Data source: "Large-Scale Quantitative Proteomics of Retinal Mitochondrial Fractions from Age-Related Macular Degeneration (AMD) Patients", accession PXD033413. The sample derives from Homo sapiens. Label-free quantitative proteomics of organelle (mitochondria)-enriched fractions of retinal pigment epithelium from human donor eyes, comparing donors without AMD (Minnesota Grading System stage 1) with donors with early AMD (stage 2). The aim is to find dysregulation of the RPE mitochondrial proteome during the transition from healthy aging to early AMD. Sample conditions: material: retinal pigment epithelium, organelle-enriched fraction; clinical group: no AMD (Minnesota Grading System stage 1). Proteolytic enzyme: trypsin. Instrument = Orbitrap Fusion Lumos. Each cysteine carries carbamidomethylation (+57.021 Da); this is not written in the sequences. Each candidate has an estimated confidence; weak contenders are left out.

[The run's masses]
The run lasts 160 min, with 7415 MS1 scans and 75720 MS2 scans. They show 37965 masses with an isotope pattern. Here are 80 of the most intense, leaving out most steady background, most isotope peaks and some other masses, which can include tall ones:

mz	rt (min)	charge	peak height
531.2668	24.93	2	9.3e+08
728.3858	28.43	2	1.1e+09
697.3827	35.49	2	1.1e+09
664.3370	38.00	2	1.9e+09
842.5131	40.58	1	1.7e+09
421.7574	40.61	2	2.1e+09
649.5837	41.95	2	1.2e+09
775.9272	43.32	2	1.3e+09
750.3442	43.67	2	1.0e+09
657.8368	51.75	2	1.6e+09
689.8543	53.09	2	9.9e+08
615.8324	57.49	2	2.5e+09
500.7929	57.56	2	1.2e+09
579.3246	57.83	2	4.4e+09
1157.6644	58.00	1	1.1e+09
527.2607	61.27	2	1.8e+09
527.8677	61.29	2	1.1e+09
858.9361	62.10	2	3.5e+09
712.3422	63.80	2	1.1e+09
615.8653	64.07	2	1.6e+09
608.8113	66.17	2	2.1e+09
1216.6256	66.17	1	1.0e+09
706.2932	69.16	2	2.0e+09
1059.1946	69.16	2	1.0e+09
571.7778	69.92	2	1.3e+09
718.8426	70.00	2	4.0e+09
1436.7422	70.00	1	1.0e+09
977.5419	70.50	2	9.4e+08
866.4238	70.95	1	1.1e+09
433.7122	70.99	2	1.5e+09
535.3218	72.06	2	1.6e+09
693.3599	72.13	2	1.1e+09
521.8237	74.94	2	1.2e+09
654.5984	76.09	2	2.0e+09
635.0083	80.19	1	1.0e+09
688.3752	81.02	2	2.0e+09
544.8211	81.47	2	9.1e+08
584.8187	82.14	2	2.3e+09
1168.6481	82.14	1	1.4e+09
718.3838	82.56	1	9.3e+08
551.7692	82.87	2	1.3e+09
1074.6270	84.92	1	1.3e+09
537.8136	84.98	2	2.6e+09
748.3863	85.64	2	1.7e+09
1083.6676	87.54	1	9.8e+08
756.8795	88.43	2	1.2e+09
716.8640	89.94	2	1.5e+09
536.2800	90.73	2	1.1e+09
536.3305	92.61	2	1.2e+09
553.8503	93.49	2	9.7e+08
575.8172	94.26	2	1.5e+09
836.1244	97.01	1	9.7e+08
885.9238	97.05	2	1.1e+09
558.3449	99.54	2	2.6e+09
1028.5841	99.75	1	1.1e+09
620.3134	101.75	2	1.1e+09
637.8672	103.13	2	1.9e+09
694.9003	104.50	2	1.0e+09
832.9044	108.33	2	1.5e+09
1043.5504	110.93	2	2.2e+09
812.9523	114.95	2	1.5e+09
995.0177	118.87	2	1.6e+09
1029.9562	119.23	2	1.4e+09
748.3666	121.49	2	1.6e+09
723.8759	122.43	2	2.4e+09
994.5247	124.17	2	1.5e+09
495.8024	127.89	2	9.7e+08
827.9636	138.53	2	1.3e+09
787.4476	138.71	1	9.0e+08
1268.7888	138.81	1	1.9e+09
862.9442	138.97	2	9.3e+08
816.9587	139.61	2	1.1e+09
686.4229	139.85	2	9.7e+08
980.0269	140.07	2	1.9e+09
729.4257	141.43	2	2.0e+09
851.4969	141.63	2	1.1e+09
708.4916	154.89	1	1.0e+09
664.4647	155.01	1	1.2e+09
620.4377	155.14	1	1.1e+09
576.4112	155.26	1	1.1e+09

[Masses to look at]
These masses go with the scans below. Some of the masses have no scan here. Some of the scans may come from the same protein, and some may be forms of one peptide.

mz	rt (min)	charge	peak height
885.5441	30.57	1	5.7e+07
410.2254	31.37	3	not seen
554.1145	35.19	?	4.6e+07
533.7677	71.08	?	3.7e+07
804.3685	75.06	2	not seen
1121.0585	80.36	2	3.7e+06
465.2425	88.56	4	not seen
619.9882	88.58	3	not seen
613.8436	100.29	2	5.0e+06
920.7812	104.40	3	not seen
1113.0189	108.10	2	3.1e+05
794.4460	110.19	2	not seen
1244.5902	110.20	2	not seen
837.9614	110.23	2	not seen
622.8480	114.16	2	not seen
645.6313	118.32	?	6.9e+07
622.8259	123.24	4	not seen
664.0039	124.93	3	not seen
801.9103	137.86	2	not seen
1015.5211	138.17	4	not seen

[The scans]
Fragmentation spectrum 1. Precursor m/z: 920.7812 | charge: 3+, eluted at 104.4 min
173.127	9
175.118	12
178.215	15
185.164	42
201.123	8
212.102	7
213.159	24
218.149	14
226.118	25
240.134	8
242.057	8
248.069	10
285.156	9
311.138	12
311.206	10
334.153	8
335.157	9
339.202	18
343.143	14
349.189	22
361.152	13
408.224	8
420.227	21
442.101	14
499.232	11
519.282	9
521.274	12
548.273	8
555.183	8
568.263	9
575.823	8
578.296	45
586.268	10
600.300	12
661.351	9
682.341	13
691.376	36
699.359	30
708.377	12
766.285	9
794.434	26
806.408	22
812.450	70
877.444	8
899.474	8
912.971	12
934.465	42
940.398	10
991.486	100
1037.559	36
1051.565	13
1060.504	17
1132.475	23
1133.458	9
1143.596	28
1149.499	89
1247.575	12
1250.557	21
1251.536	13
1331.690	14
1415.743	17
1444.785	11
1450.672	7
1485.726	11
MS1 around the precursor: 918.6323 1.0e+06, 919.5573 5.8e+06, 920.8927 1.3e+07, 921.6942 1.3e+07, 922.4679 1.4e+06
Top candidate: VLEDNKLP(+15.99)GAICSLT(-18.01)CGGADIGTAMAK (0.40); or something else (0.60)
From: Alpha-aminoadipic semialdehyde dehydrogenase (ALDH7A1, P49419), if the peptide is right
Fragment annotation: {"185.164": "a2", "201.123": "y2-17", "213.159": "b2", "218.149": "y2", "248.069": "internal CS", "343.143": "internal ICS-18", "349.189": "y3", "361.152": "internal ICS", "420.227": "y4", "521.274": "y5", "578.296": "y6", "682.341": "b6-17", "691.376": "y7", "699.359": "b6", "794.434": "b7-18", "806.408": "y8", "812.450": "b7", "877.444": "y9", "934.465": "y10", "991.486": "y11"}

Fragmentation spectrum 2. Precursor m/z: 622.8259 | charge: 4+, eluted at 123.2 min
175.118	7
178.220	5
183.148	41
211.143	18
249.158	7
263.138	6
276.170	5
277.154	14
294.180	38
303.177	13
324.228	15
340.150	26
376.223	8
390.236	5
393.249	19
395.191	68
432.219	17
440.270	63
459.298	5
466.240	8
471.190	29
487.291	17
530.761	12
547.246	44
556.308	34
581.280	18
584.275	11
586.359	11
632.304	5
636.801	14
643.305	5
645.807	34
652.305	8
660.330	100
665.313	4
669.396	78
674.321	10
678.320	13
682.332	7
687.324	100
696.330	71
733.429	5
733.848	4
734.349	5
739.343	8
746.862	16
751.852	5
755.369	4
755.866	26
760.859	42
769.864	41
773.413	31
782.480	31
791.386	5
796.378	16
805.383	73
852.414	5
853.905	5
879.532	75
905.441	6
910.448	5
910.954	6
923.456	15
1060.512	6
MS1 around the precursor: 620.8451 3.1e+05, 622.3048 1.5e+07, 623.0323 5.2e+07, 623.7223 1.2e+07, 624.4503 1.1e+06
Top candidate: TGLGHDASIAHTETFAPILYVFK (0.99)
From: Alpha-aminoadipic semialdehyde dehydrogenase (ALDH7A1, P49419)
Fragment annotation: {"183.148": "internal PI-28", "211.143": "internal PI", "263.138": "internal YV", "276.170": "y2-18", "277.154": "y2-17", "294.180": "y2", "324.228": "internal PIL", "376.223": "y3-17", "390.236": "internal ILY", "393.249": "y3", "440.270": "y7(2+)", "466.240": "b5", "487.291": "internal PILY", "530.761": "b11(2+)", "556.308": "y4", "581.280": "b12(2+)", "586.359": "internal PILYV", "636.801": "b13-18(2+)", "645.807": "b13(2+)", "652.305": "b7", "669.396": "y5", "687.324": "b14-18(2+)", "696.330": "b14(2+)", "733.429": "internal PILYVF", "739.343": "b8", "760.859": "b15-18(2+)", "769.864": "b15(2+)", "782.480": "y6", "796.378": "b16-18(2+)", "805.383": "b16(2+)", "852.414": "b9", "853.905": "b17(2+)", "879.532": "y7", "905.441": "b10-18", "910.448": "b18(2+)", "910.954": "b18(2+)+i", "923.456": "b10", "1060.512": "b11"}

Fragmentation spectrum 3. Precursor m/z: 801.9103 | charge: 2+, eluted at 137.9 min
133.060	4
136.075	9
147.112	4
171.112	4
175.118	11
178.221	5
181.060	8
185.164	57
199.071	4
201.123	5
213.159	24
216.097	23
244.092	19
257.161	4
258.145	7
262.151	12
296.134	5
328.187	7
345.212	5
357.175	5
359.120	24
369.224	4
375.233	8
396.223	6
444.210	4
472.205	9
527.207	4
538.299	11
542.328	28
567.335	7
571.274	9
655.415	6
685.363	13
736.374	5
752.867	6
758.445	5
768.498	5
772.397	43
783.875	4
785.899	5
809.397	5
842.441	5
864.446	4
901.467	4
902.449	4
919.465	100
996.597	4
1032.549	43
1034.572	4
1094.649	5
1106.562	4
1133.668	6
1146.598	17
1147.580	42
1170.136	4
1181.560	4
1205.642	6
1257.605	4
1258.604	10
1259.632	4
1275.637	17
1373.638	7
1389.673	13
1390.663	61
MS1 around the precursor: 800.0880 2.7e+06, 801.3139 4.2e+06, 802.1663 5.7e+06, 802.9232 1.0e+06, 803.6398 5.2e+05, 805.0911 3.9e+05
Top candidate: LVDQN(+0.98)IFSFYLSR (0.95)
From: Cathepsin D (CTSD, P07339)
Fragment annotation: {"136.075": "imm. Y", "175.118": "y1", "185.164": "a2", "201.123": "internal LS", "213.159": "b2", "216.097": "internal DQ-28", "244.092": "internal DQ", "262.151": "y2", "328.187": "b3", "357.175": "internal QN(+0.98)I", "359.120": "internal DQN(+0.98)", "375.233": "y3", "472.205": "internal DQN(+0.98)I", "538.299": "y4", "571.274": "b5", "685.363": "y5", "736.374": "y12-18(2+)", "772.397": "y6", "901.467": "y7-18", "902.449": "y7-17", "919.465": "y7", "1032.549": "y8", "1147.580": "y9", "1258.604": "y10-17", "1275.637": "y10", "1373.638": "y11-17", "1390.663": "y11"}

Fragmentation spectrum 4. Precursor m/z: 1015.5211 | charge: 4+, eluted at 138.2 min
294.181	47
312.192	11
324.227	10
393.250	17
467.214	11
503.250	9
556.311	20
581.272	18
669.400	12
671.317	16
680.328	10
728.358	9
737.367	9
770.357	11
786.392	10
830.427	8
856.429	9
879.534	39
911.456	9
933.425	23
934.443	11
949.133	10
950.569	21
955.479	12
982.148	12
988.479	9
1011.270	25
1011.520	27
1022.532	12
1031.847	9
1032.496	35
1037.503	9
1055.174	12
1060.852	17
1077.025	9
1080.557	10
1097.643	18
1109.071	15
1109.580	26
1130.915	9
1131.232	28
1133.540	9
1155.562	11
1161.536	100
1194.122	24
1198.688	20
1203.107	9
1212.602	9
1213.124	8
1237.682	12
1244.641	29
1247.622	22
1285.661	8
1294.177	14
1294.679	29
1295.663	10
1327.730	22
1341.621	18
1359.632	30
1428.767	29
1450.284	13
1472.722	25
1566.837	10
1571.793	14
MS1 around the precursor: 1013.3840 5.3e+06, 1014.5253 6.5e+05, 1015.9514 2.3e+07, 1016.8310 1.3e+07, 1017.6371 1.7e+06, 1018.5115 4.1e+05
Relative to scan 2, the neutral mass is about 1570.78 Da heavier. Shared peaks include that scan's y2, y3, y4, y5 and y7.
Top candidate: VMDRPGNYVEPTIVTGLGHDASIAHTETFAPILYVFK (0.99)
From: Alpha-aminoadipic semialdehyde dehydrogenase (ALDH7A1, P49419)
Fragment annotation: {"294.181": "y2", "312.192": "internal PTI", "324.227": "internal PIL", "393.250": "y3", "467.214": "b8(2+)", "556.311": "y4", "581.272": "b10(2+)", "669.400": "y5", "671.317": "b12-18(2+)", "680.328": "b12(2+)", "728.358": "b13-17(2+)", "770.357": "b7", "786.392": "b14(2+)", "856.429": "b16-18(2+)", "879.534": "y7", "911.456": "b26(3+)", "933.425": "b8", "950.569": "y8", "1011.270": "precursor-17(4+)", "1011.520": "precursor-17(4+)+i", "1032.496": "b9", "1060.852": "b30(3+)", "1080.557": "y19(2+)", "1097.643": "y9", "1109.071": "y20(2+)", "1109.580": "y20(2+)+i", "1133.540": "a10", "1155.562": "b22(2+)", "1161.536": "b10", "1194.122": "y22(2+)", "1198.688": "y10", "1203.107": "b23-18(2+)", "1244.641": "y23(2+)", "1247.622": "b24(2+)", "1285.661": "y24-17(2+)", "1294.177": "y24(2+)", "1294.679": "y24(2+)+i", "1327.730": "y11", "1341.621": "b12-18", "1359.632": "b12", "1428.767": "y12", "1472.722": "b13", "1571.793": "b14"}

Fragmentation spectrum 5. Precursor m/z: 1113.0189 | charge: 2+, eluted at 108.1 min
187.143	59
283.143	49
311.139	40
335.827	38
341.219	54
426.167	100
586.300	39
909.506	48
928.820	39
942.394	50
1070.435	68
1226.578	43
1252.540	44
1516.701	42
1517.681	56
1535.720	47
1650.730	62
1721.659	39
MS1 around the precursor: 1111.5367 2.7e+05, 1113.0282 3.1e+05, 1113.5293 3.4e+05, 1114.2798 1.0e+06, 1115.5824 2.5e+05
Top candidate: YFDLGLPNRDQTDDQVTID (0.90)
From: Isocitrate dehydrogenase [NADP], mitochondrial (IDH2, P48735)
Fragment annotation: {"283.143": "a2", "311.139": "b2", "426.167": "b3", "1516.701": "y13", "1535.720": "b13", "1650.730": "b14"}

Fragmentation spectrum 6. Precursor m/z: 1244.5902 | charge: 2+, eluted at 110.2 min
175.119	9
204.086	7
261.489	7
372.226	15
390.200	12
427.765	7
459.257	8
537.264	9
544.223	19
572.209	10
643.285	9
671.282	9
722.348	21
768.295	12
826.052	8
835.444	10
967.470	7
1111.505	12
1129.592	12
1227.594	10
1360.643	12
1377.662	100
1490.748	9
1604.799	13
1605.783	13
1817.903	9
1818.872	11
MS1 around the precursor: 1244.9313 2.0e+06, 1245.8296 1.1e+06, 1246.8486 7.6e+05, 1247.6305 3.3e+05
Top candidate: GSD(-18.01)CGIVNVNIPTSGAEIGGAFGGEK (0.30); or GS(-18.01)DCGIVNVNIPTSGAEIGGAFGGEK (0.10); or something else (0.60)
The peaks do not settle the modification site.
From: Alpha-aminoadipic semialdehyde dehydrogenase (ALDH7A1, P49419), if the peptide is right
Fragment annotation, taking the likeliest candidate: {"390.200": "y4", "537.264": "y5", "572.209": "b6", "643.285": "a7", "671.282": "b7", "722.348": "y8", "768.295": "b8-17", "835.444": "y9", "1111.505": "b11", "1360.643": "y15-17", "1377.662": "y15", "1490.748": "y16", "1604.799": "y17", "1817.903": "y19"}

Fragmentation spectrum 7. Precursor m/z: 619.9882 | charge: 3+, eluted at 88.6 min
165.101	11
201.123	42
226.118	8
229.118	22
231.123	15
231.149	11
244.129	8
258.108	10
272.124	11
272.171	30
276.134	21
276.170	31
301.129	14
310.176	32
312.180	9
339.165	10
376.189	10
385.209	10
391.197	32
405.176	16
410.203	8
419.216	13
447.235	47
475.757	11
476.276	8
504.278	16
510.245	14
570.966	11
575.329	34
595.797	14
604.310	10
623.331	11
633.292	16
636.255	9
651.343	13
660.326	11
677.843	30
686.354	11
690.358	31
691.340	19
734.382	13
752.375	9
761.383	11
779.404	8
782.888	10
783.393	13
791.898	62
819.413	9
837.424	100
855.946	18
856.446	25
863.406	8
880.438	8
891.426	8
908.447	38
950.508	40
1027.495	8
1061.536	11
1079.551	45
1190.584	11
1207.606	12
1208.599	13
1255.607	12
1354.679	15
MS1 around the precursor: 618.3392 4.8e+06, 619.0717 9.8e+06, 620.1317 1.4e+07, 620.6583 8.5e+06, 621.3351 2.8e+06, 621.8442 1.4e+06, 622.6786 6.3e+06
Top candidate: FKDIFQEIFDKHYK (0.99)
From: Isocitrate dehydrogenase [NADP], mitochondrial (IDH2, P48735)
Fragment annotation: {"201.123": "internal DI-28", "229.118": "internal DI", "244.129": "b4-17(2+)", "258.108": "internal QE", "276.134": "internal FQ", "276.170": "b2", "301.129": "internal HY", "310.176": "y2", "376.189": "internal DIF", "391.197": "b3", "405.176": "internal FQE", "419.216": "y6(2+)", "447.235": "y3", "475.757": "y7(2+)", "504.278": "b4", "570.966": "y13(3+)", "575.329": "y4", "595.797": "y9-17(2+)", "604.310": "y9(2+)", "651.343": "b5", "677.843": "y10(2+)", "690.358": "y5", "734.382": "y11(2+)", "779.404": "b6", "782.888": "y12-18(2+)", "783.393": "y12-18(2+)+i", "791.898": "y12(2+)", "819.413": "y6-18", "837.424": "y6", "855.946": "y13(2+)", "856.446": "y13(2+)+i", "891.426": "b7-17", "908.447": "b7", "950.508": "y7", "1061.536": "y8-18", "1079.551": "y8", "1190.584": "y9-17", "1207.606": "y9", "1208.599": "y9+i", "1354.679": "y10"}

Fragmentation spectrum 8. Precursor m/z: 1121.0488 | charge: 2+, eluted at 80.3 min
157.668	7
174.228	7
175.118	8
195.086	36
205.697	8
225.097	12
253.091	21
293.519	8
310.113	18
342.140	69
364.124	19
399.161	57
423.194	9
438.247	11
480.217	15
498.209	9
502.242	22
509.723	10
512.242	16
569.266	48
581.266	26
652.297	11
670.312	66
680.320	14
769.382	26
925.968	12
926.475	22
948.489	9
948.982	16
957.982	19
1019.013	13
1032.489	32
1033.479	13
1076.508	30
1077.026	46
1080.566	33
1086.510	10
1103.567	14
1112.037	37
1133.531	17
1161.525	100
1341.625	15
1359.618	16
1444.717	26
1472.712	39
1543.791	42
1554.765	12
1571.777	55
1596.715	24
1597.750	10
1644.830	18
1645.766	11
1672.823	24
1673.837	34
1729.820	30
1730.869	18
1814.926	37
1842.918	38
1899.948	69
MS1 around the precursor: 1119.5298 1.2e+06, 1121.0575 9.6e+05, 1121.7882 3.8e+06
Relative to scan 4, the neutral mass is about 1817.97 Da lighter. Recurring here: scan 4's b9, b10, b10(2+), b12, b12(2+), b13 and b14.
Top candidate: VMDRPGNYVEPTIVTGLGHDA (0.99)
From: Alpha-aminoadipic semialdehyde dehydrogenase (ALDH7A1, P49419)
Fragment annotation: {"195.086": "internal GH", "225.097": "internal HD-28", "253.091": "internal HD", "310.113": "internal GHD", "342.140": "y3", "399.161": "y4", "423.194": "internal LGHD", "502.242": "b4", "512.242": "y5", "569.266": "y6", "581.266": "b10(2+)", "652.297": "y7-18", "670.312": "y7", "680.320": "b12(2+)", "769.382": "y8", "948.489": "y18(2+)", "948.982": "y18(2+)+i", "1019.013": "b19(2+)", "1032.489": "b9", "1076.508": "b20(2+)", "1080.566": "y11", "1112.037": "precursor-18(2+)", "1133.531": "a10", "1161.525": "b10", "1341.625": "b12-18", "1359.618": "b12", "1444.717": "a13", "1472.712": "b13", "1543.791": "a14", "1554.765": "b14-17", "1571.777": "b14", "1644.830": "a15", "1672.823": "b15", "1673.837": "b15+i", "1729.820": "b16", "1814.926": "a17", "1842.918": "b17", "1899.948": "b18"}

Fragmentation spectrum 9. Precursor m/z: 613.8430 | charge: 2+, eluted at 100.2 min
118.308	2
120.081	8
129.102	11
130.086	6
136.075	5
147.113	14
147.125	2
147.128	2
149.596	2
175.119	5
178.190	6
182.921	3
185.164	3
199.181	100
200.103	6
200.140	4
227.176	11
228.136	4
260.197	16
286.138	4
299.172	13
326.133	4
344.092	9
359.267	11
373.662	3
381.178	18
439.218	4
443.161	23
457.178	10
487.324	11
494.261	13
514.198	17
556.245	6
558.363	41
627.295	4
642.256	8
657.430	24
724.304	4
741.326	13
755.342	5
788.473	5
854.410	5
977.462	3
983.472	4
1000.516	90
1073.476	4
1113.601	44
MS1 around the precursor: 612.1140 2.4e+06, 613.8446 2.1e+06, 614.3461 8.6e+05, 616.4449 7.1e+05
Top candidate: LID(-18.01)DMVAQVLK (0.45); or LIDD(-18.01)MVAQVLK (0.45)
The peaks do not settle the modification site.
From: Isocitrate dehydrogenase [NADP], mitochondrial (IDH2, P48735)
Fragment annotation, taking the likeliest candidate: {"129.102": "y1-18", "130.086": "y1-17", "147.113": "y1", "199.181": "a2", "200.103": "internal AQ", "200.140": "internal QV-28", "227.176": "b2", "228.136": "internal QV", "260.197": "y2", "299.172": "internal VAQ", "326.133": "internal ID(-18.01)D", "344.092": "internal D(-18.01)DM", "359.267": "y3", "439.218": "b4", "443.161": "internal D(-18.01)DMV", "457.178": "internal ID(-18.01)DM", "487.324": "y4", "558.363": "y5", "657.430": "y6", "788.473": "y7", "1000.516": "y9", "1113.601": "y10"}

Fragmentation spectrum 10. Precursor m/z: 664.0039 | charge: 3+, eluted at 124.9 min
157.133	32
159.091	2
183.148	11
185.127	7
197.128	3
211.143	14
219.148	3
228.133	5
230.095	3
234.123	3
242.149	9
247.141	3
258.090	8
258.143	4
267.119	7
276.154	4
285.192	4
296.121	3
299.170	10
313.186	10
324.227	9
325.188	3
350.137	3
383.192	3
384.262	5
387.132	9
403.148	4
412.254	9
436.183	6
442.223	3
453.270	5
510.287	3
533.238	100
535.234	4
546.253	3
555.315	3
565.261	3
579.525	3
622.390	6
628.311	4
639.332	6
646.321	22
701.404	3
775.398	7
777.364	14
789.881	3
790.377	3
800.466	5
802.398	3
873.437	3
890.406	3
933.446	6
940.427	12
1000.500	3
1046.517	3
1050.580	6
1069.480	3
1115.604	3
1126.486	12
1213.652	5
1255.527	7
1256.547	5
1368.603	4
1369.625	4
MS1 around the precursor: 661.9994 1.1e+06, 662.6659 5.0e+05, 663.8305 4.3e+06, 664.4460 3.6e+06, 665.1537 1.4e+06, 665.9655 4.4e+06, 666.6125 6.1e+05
Top candidate: AIGAVPLIQ(+0.98)GEYMIPCEK (0.99)
From: Cathepsin D (CTSD, P07339)
Fragment annotation: {"157.133": "a2", "183.148": "internal PL-28", "185.127": "b2", "197.128": "internal VP", "211.143": "internal PL", "228.133": "internal GAV", "230.095": "internal PC-28", "242.149": "b3", "258.090": "internal PC", "258.143": "y2-18", "267.119": "y4(2+)", "276.154": "y2", "285.192": "a4", "313.186": "b4", "324.227": "internal PLI", "325.188": "internal GAVP", "384.262": "a5", "387.132": "internal PCE", "412.254": "b5", "436.183": "y3", "453.270": "internal PLIQ(+0.98)", "510.287": "internal PLIQ(+0.98)G", "533.238": "y4", "535.234": "y8(2+)", "622.390": "b7", "628.311": "y5-18", "639.332": "internal PLIQ(+0.98)GE", "646.321": "y5", "777.364": "y6", "789.881": "y13(2+)", "790.377": "y13(2+)+i", "940.427": "y7", "1050.580": "b11", "1069.480": "y8", "1126.486": "y9", "1213.652": "b12", "1255.527": "y10", "1368.603": "y11"}

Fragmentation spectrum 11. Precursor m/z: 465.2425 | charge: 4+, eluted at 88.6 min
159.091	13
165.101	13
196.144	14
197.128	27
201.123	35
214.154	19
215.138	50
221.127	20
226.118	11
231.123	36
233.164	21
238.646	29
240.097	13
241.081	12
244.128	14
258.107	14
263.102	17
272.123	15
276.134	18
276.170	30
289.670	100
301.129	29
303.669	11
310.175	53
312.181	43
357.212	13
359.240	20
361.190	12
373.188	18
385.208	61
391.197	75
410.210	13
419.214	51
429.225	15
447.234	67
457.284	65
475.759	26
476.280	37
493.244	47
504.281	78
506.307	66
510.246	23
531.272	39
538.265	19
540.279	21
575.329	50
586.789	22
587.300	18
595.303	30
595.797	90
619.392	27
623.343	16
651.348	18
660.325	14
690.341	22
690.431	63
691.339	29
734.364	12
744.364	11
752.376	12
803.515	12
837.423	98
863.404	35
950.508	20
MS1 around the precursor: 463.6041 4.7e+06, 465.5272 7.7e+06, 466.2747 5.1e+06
Same neutral mass as scan 7, in a different charge state and at about the same time. The peaks in common include scan 7's b5, y2, y3, y4, y6, y6(2+), y7 and y7(2+).
Top candidate: FKDIFQEIFDKHYK (0.99)
From: Isocitrate dehydrogenase [NADP], mitochondrial (IDH2, P48735)
Fragment annotation: {"244.128": "b4-17(2+)", "276.170": "b2", "310.175": "y2", "357.212": "internal KDI", "373.188": "b3-18", "391.197": "b3", "410.210": "y6-18(2+)", "419.214": "y6(2+)", "429.225": "y3-18", "447.234": "y3", "475.759": "y7(2+)", "504.281": "b4", "531.272": "y8-18(2+)", "540.279": "y8(2+)", "575.329": "y4", "595.303": "y9-18(2+)", "595.797": "y9-17(2+)", "651.348": "b5", "837.423": "y6", "950.508": "y7"}

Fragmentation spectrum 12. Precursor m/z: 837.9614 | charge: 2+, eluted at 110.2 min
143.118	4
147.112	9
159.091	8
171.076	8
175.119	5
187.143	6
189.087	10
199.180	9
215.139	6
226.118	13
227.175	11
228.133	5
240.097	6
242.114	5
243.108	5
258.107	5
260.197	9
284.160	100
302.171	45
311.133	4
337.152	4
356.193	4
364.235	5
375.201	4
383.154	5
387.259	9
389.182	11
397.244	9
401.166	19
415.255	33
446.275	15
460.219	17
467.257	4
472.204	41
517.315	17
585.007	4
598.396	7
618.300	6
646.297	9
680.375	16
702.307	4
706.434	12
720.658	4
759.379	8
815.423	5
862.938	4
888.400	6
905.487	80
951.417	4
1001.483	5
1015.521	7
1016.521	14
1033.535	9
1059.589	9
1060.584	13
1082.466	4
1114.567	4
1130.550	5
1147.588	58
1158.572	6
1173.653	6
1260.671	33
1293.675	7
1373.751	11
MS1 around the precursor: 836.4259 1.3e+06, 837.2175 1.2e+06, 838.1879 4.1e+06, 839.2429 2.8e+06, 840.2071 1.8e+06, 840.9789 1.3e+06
Top candidate: STLLINQPQYAWLK (0.99)
From: Alpha-aminoadipic semialdehyde dehydrogenase (ALDH7A1, P49419)
Fragment annotation: {"147.112": "y1", "159.091": "imm. W", "171.076": "b2-18", "187.143": "internal TL-28", "189.087": "b2", "199.180": "internal LL-28", "215.139": "internal TL", "226.118": "internal QP", "227.175": "internal LL", "228.133": "internal IN", "243.108": "internal NQ", "260.197": "y2", "284.160": "b3-18", "302.171": "b3", "356.193": "internal INQ", "387.259": "a4", "389.182": "internal PQY", "397.244": "b4-18", "415.255": "b4", "446.275": "y3", "460.219": "internal PQYA", "517.315": "y4", "646.297": "internal PQYAW", "680.375": "y5", "759.379": "internal PQYAWL", "905.487": "y7", "1016.521": "y8-17", "1130.550": "y9-17", "1147.588": "y9", "1260.671": "y10", "1373.751": "y11"}

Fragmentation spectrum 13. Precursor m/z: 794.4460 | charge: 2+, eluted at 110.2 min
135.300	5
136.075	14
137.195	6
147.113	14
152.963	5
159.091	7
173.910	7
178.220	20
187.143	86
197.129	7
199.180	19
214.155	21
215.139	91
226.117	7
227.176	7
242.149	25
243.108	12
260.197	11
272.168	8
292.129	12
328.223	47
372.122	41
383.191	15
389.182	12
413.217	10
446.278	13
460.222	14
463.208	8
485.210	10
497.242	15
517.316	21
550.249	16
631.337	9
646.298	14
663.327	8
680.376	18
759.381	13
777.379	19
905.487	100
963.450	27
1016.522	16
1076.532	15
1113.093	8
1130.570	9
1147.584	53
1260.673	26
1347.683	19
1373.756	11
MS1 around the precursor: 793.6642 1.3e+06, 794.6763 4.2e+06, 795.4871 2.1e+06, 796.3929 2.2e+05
Relative to scan 12, this peptide measures about 87.03 Da lighter. Shared peaks include scan 12's y2, y3, y4, y5, y7, y9, y10 and y11. Moved by the same mass: scan 12's b3 to 215.139 (b2 here), b4 to 328.223 (b3 here).
Top candidate: TLLINQPQYAWLK (0.99)
From: Alpha-aminoadipic semialdehyde dehydrogenase (ALDH7A1, P49419)
Fragment annotation: {"136.075": "imm. Y", "147.113": "y1", "159.091": "imm. W", "187.143": "a2", "197.129": "b2-18", "199.180": "internal LL-28", "215.139": "b2", "226.117": "internal QP", "227.176": "internal LL", "243.108": "internal NQ", "260.197": "y2", "292.129": "internal QY", "328.223": "b3", "389.182": "internal PQY", "446.278": "y3", "460.222": "internal PQYA", "517.316": "y4", "646.298": "internal PQYAW", "680.376": "y5", "759.381": "internal PQYAWL", "905.487": "y7", "1016.522": "y8-17", "1130.570": "y9-17", "1147.584": "y9", "1260.673": "y10", "1373.756": "y11"}

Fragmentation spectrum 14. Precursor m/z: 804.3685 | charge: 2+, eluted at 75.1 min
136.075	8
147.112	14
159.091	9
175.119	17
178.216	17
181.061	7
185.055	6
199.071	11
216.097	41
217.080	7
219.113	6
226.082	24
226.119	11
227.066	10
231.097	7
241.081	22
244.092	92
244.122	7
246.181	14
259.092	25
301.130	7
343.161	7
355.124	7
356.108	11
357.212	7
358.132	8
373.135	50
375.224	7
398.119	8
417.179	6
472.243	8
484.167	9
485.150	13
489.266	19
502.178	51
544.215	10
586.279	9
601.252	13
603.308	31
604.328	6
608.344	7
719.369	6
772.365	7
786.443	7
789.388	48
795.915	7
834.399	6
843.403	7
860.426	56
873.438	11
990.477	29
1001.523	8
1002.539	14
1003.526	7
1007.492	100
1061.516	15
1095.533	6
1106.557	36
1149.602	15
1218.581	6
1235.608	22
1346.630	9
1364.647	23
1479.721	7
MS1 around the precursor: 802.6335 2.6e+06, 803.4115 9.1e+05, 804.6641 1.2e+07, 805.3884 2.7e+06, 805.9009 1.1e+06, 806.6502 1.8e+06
Top candidate: NEEEVFAWNNEVK (0.99)
From: Alpha-aminoadipic semialdehyde dehydrogenase (ALDH7A1, P49419)
Fragment annotation: {"147.112": "y1", "159.091": "imm. W", "216.097": "a2", "219.113": "internal FA", "226.082": "b2-18", "227.066": "b2-17", "231.097": "internal EE-28", "241.081": "internal EE-18", "244.092": "b2", "246.181": "y2", "259.092": "internal EE", "301.130": "internal WN", "343.161": "internal NEV", "355.124": "b3-18", "356.108": "b3-17", "357.212": "y3-18", "373.135": "b3", "375.224": "y3", "472.243": "y4-17", "484.167": "b4-18", "485.150": "b4-17", "489.266": "y4", "502.178": "b4", "544.215": "internal WNNE", "586.279": "y5-17", "601.252": "b5", "603.308": "y5", "772.365": "y6-17", "789.388": "y6", "843.403": "y7-17", "860.426": "y7", "1007.492": "y8", "1106.557": "y9", "1218.581": "y10-17", "1235.608": "y10", "1346.630": "y11-18", "1364.647": "y11"}

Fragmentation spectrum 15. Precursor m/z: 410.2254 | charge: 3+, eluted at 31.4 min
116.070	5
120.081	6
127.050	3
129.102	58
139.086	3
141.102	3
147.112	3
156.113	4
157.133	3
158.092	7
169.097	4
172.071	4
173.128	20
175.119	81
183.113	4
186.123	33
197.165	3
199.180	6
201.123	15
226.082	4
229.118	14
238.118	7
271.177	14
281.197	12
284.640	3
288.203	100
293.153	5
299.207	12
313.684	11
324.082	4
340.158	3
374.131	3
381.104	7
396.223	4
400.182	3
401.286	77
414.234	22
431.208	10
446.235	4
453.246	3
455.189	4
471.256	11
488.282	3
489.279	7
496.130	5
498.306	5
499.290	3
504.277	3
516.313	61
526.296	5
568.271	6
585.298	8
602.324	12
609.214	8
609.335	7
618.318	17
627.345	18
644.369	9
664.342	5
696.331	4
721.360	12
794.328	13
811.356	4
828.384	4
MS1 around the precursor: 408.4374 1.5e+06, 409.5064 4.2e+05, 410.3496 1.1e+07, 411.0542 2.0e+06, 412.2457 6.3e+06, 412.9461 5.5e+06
Top candidate: GKLDGNQDLIR (0.99)
From: Isocitrate dehydrogenase [NADP], mitochondrial (IDH2, P48735)
Fragment annotation: {"141.102": "b3-18(2+)", "158.092": "y1-17", "169.097": "b2-17", "172.071": "internal GN", "175.119": "y1", "186.123": "b2", "201.123": "internal LD-28", "229.118": "internal LD", "271.177": "y2-17", "281.197": "b3-18", "284.640": "b6-17(2+)", "288.203": "y2", "293.153": "b6(2+)", "299.207": "b3", "313.684": "y5-18(2+)", "396.223": "b4-18", "400.182": "internal LDGN", "401.286": "y3", "414.234": "b4", "453.246": "b5-18", "471.256": "b5", "498.306": "y4-18", "499.290": "y4-17", "516.313": "y4", "568.271": "b6-17", "585.298": "b6", "627.345": "y5-17", "644.369": "y5", "696.331": "b7-17", "811.356": "b8-17", "828.384": "b8"}

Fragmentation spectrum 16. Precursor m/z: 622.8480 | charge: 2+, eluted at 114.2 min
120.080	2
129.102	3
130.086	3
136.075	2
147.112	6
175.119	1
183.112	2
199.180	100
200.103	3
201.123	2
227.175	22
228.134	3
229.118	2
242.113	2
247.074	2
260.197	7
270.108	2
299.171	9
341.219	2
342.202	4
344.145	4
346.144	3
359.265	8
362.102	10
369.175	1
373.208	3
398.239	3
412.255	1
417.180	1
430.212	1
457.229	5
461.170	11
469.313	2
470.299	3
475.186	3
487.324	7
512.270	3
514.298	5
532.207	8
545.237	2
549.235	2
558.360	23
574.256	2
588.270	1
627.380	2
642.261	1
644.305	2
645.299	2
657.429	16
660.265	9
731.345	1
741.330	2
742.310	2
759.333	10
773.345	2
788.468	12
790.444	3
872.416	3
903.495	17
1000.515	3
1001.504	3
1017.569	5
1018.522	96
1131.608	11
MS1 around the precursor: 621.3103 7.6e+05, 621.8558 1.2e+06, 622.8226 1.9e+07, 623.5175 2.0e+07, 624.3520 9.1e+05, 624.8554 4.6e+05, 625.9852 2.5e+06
Top candidate: LIDDMVAQVLK (0.99)
From: Isocitrate dehydrogenase [NADP], mitochondrial (IDH2, P48735)
Fragment annotation: {"129.102": "y1-18", "130.086": "y1-17", "147.112": "y1", "199.180": "a2", "200.103": "internal AQ", "201.123": "internal ID-28", "227.175": "b2", "228.134": "internal QV", "229.118": "internal ID", "247.074": "internal DM", "260.197": "y2", "299.171": "internal VAQ", "341.219": "internal QVL", "342.202": "b3", "344.145": "internal IDD", "346.144": "internal DMV", "359.265": "y3", "362.102": "internal DDM", "398.239": "internal VAQV", "412.255": "internal AQVL", "417.180": "internal DMVA", "430.212": "internal MVAQ", "457.229": "b4", "461.170": "internal DDMV", "469.313": "y4-18", "470.299": "y4-17", "475.186": "internal IDDM", "487.324": "y4", "558.360": "y5", "588.270": "b5", "657.429": "y6", "788.468": "y7", "903.495": "y8", "1000.515": "y9-18", "1001.504": "y9-17", "1018.522": "y9", "1131.608": "y10"}

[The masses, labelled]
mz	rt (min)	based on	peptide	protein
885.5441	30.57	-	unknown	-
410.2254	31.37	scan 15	GKLDGNQDLIR	IDH2
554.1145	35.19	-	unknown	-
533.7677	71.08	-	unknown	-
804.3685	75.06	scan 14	NEEEVFAWNNEVK	ALDH7A1
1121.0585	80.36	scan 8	VMDRPGNYVEPTIVTGLGHDA	ALDH7A1
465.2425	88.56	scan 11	FKDIFQEIFDKHYK	IDH2
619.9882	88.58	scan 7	FKDIFQEIFDKHYK	IDH2
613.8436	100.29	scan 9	LID(-18.01)DMVAQVLK (site uncertain)	IDH2
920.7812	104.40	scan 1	VLEDNKLP(+15.99)GAICSLT(-18.01)CGGADIGTAMAK (only a guess)	ALDH7A1, if the peptide is right
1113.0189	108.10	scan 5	YFDLGLPNRDQTDDQVTID	IDH2
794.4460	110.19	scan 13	TLLINQPQYAWLK	ALDH7A1
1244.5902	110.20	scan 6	GSD(-18.01)CGIVNVNIPTSGAEIGGAFGGEK (only a guess)	ALDH7A1, if the peptide is right
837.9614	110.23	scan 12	STLLINQPQYAWLK	ALDH7A1
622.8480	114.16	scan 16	LIDDMVAQVLK	IDH2
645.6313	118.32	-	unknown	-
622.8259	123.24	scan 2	TGLGHDASIAHTETFAPILYVFK	ALDH7A1
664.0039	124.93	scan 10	AIGAVPLIQ(+0.98)GEYMIPCEK	CTSD
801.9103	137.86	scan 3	LVDQN(+0.98)IFSFYLSR	CTSD
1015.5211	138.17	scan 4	VMDRPGNYVEPTIVTGLGHDASIAHTETFAPILYVFK	ALDH7A1

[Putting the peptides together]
- Scans 2, 4, 8, 12, 13 and 14: 6 peptides of Alpha-aminoadipic semialdehyde dehydrogenase (ALDH7A1, P49419). These scans cover residues 30-43, 401-437 and 440-452 of its 539 residues. Scans 1 and 6 may belong here too.
- Scans 3 and 10: 2 peptides of Cathepsin D (CTSD, P07339). These scans cover residues 223-235 and 314-331 of its 412 residues.
- Scans 5, 7, 9, 11, 15 and 16: 4 peptides of Isocitrate dehydrogenase [NADP], mitochondrial (IDH2, P48735). These scans cover residues 81-99, 262-275, 289-299 and 383-393 of its 452 residues.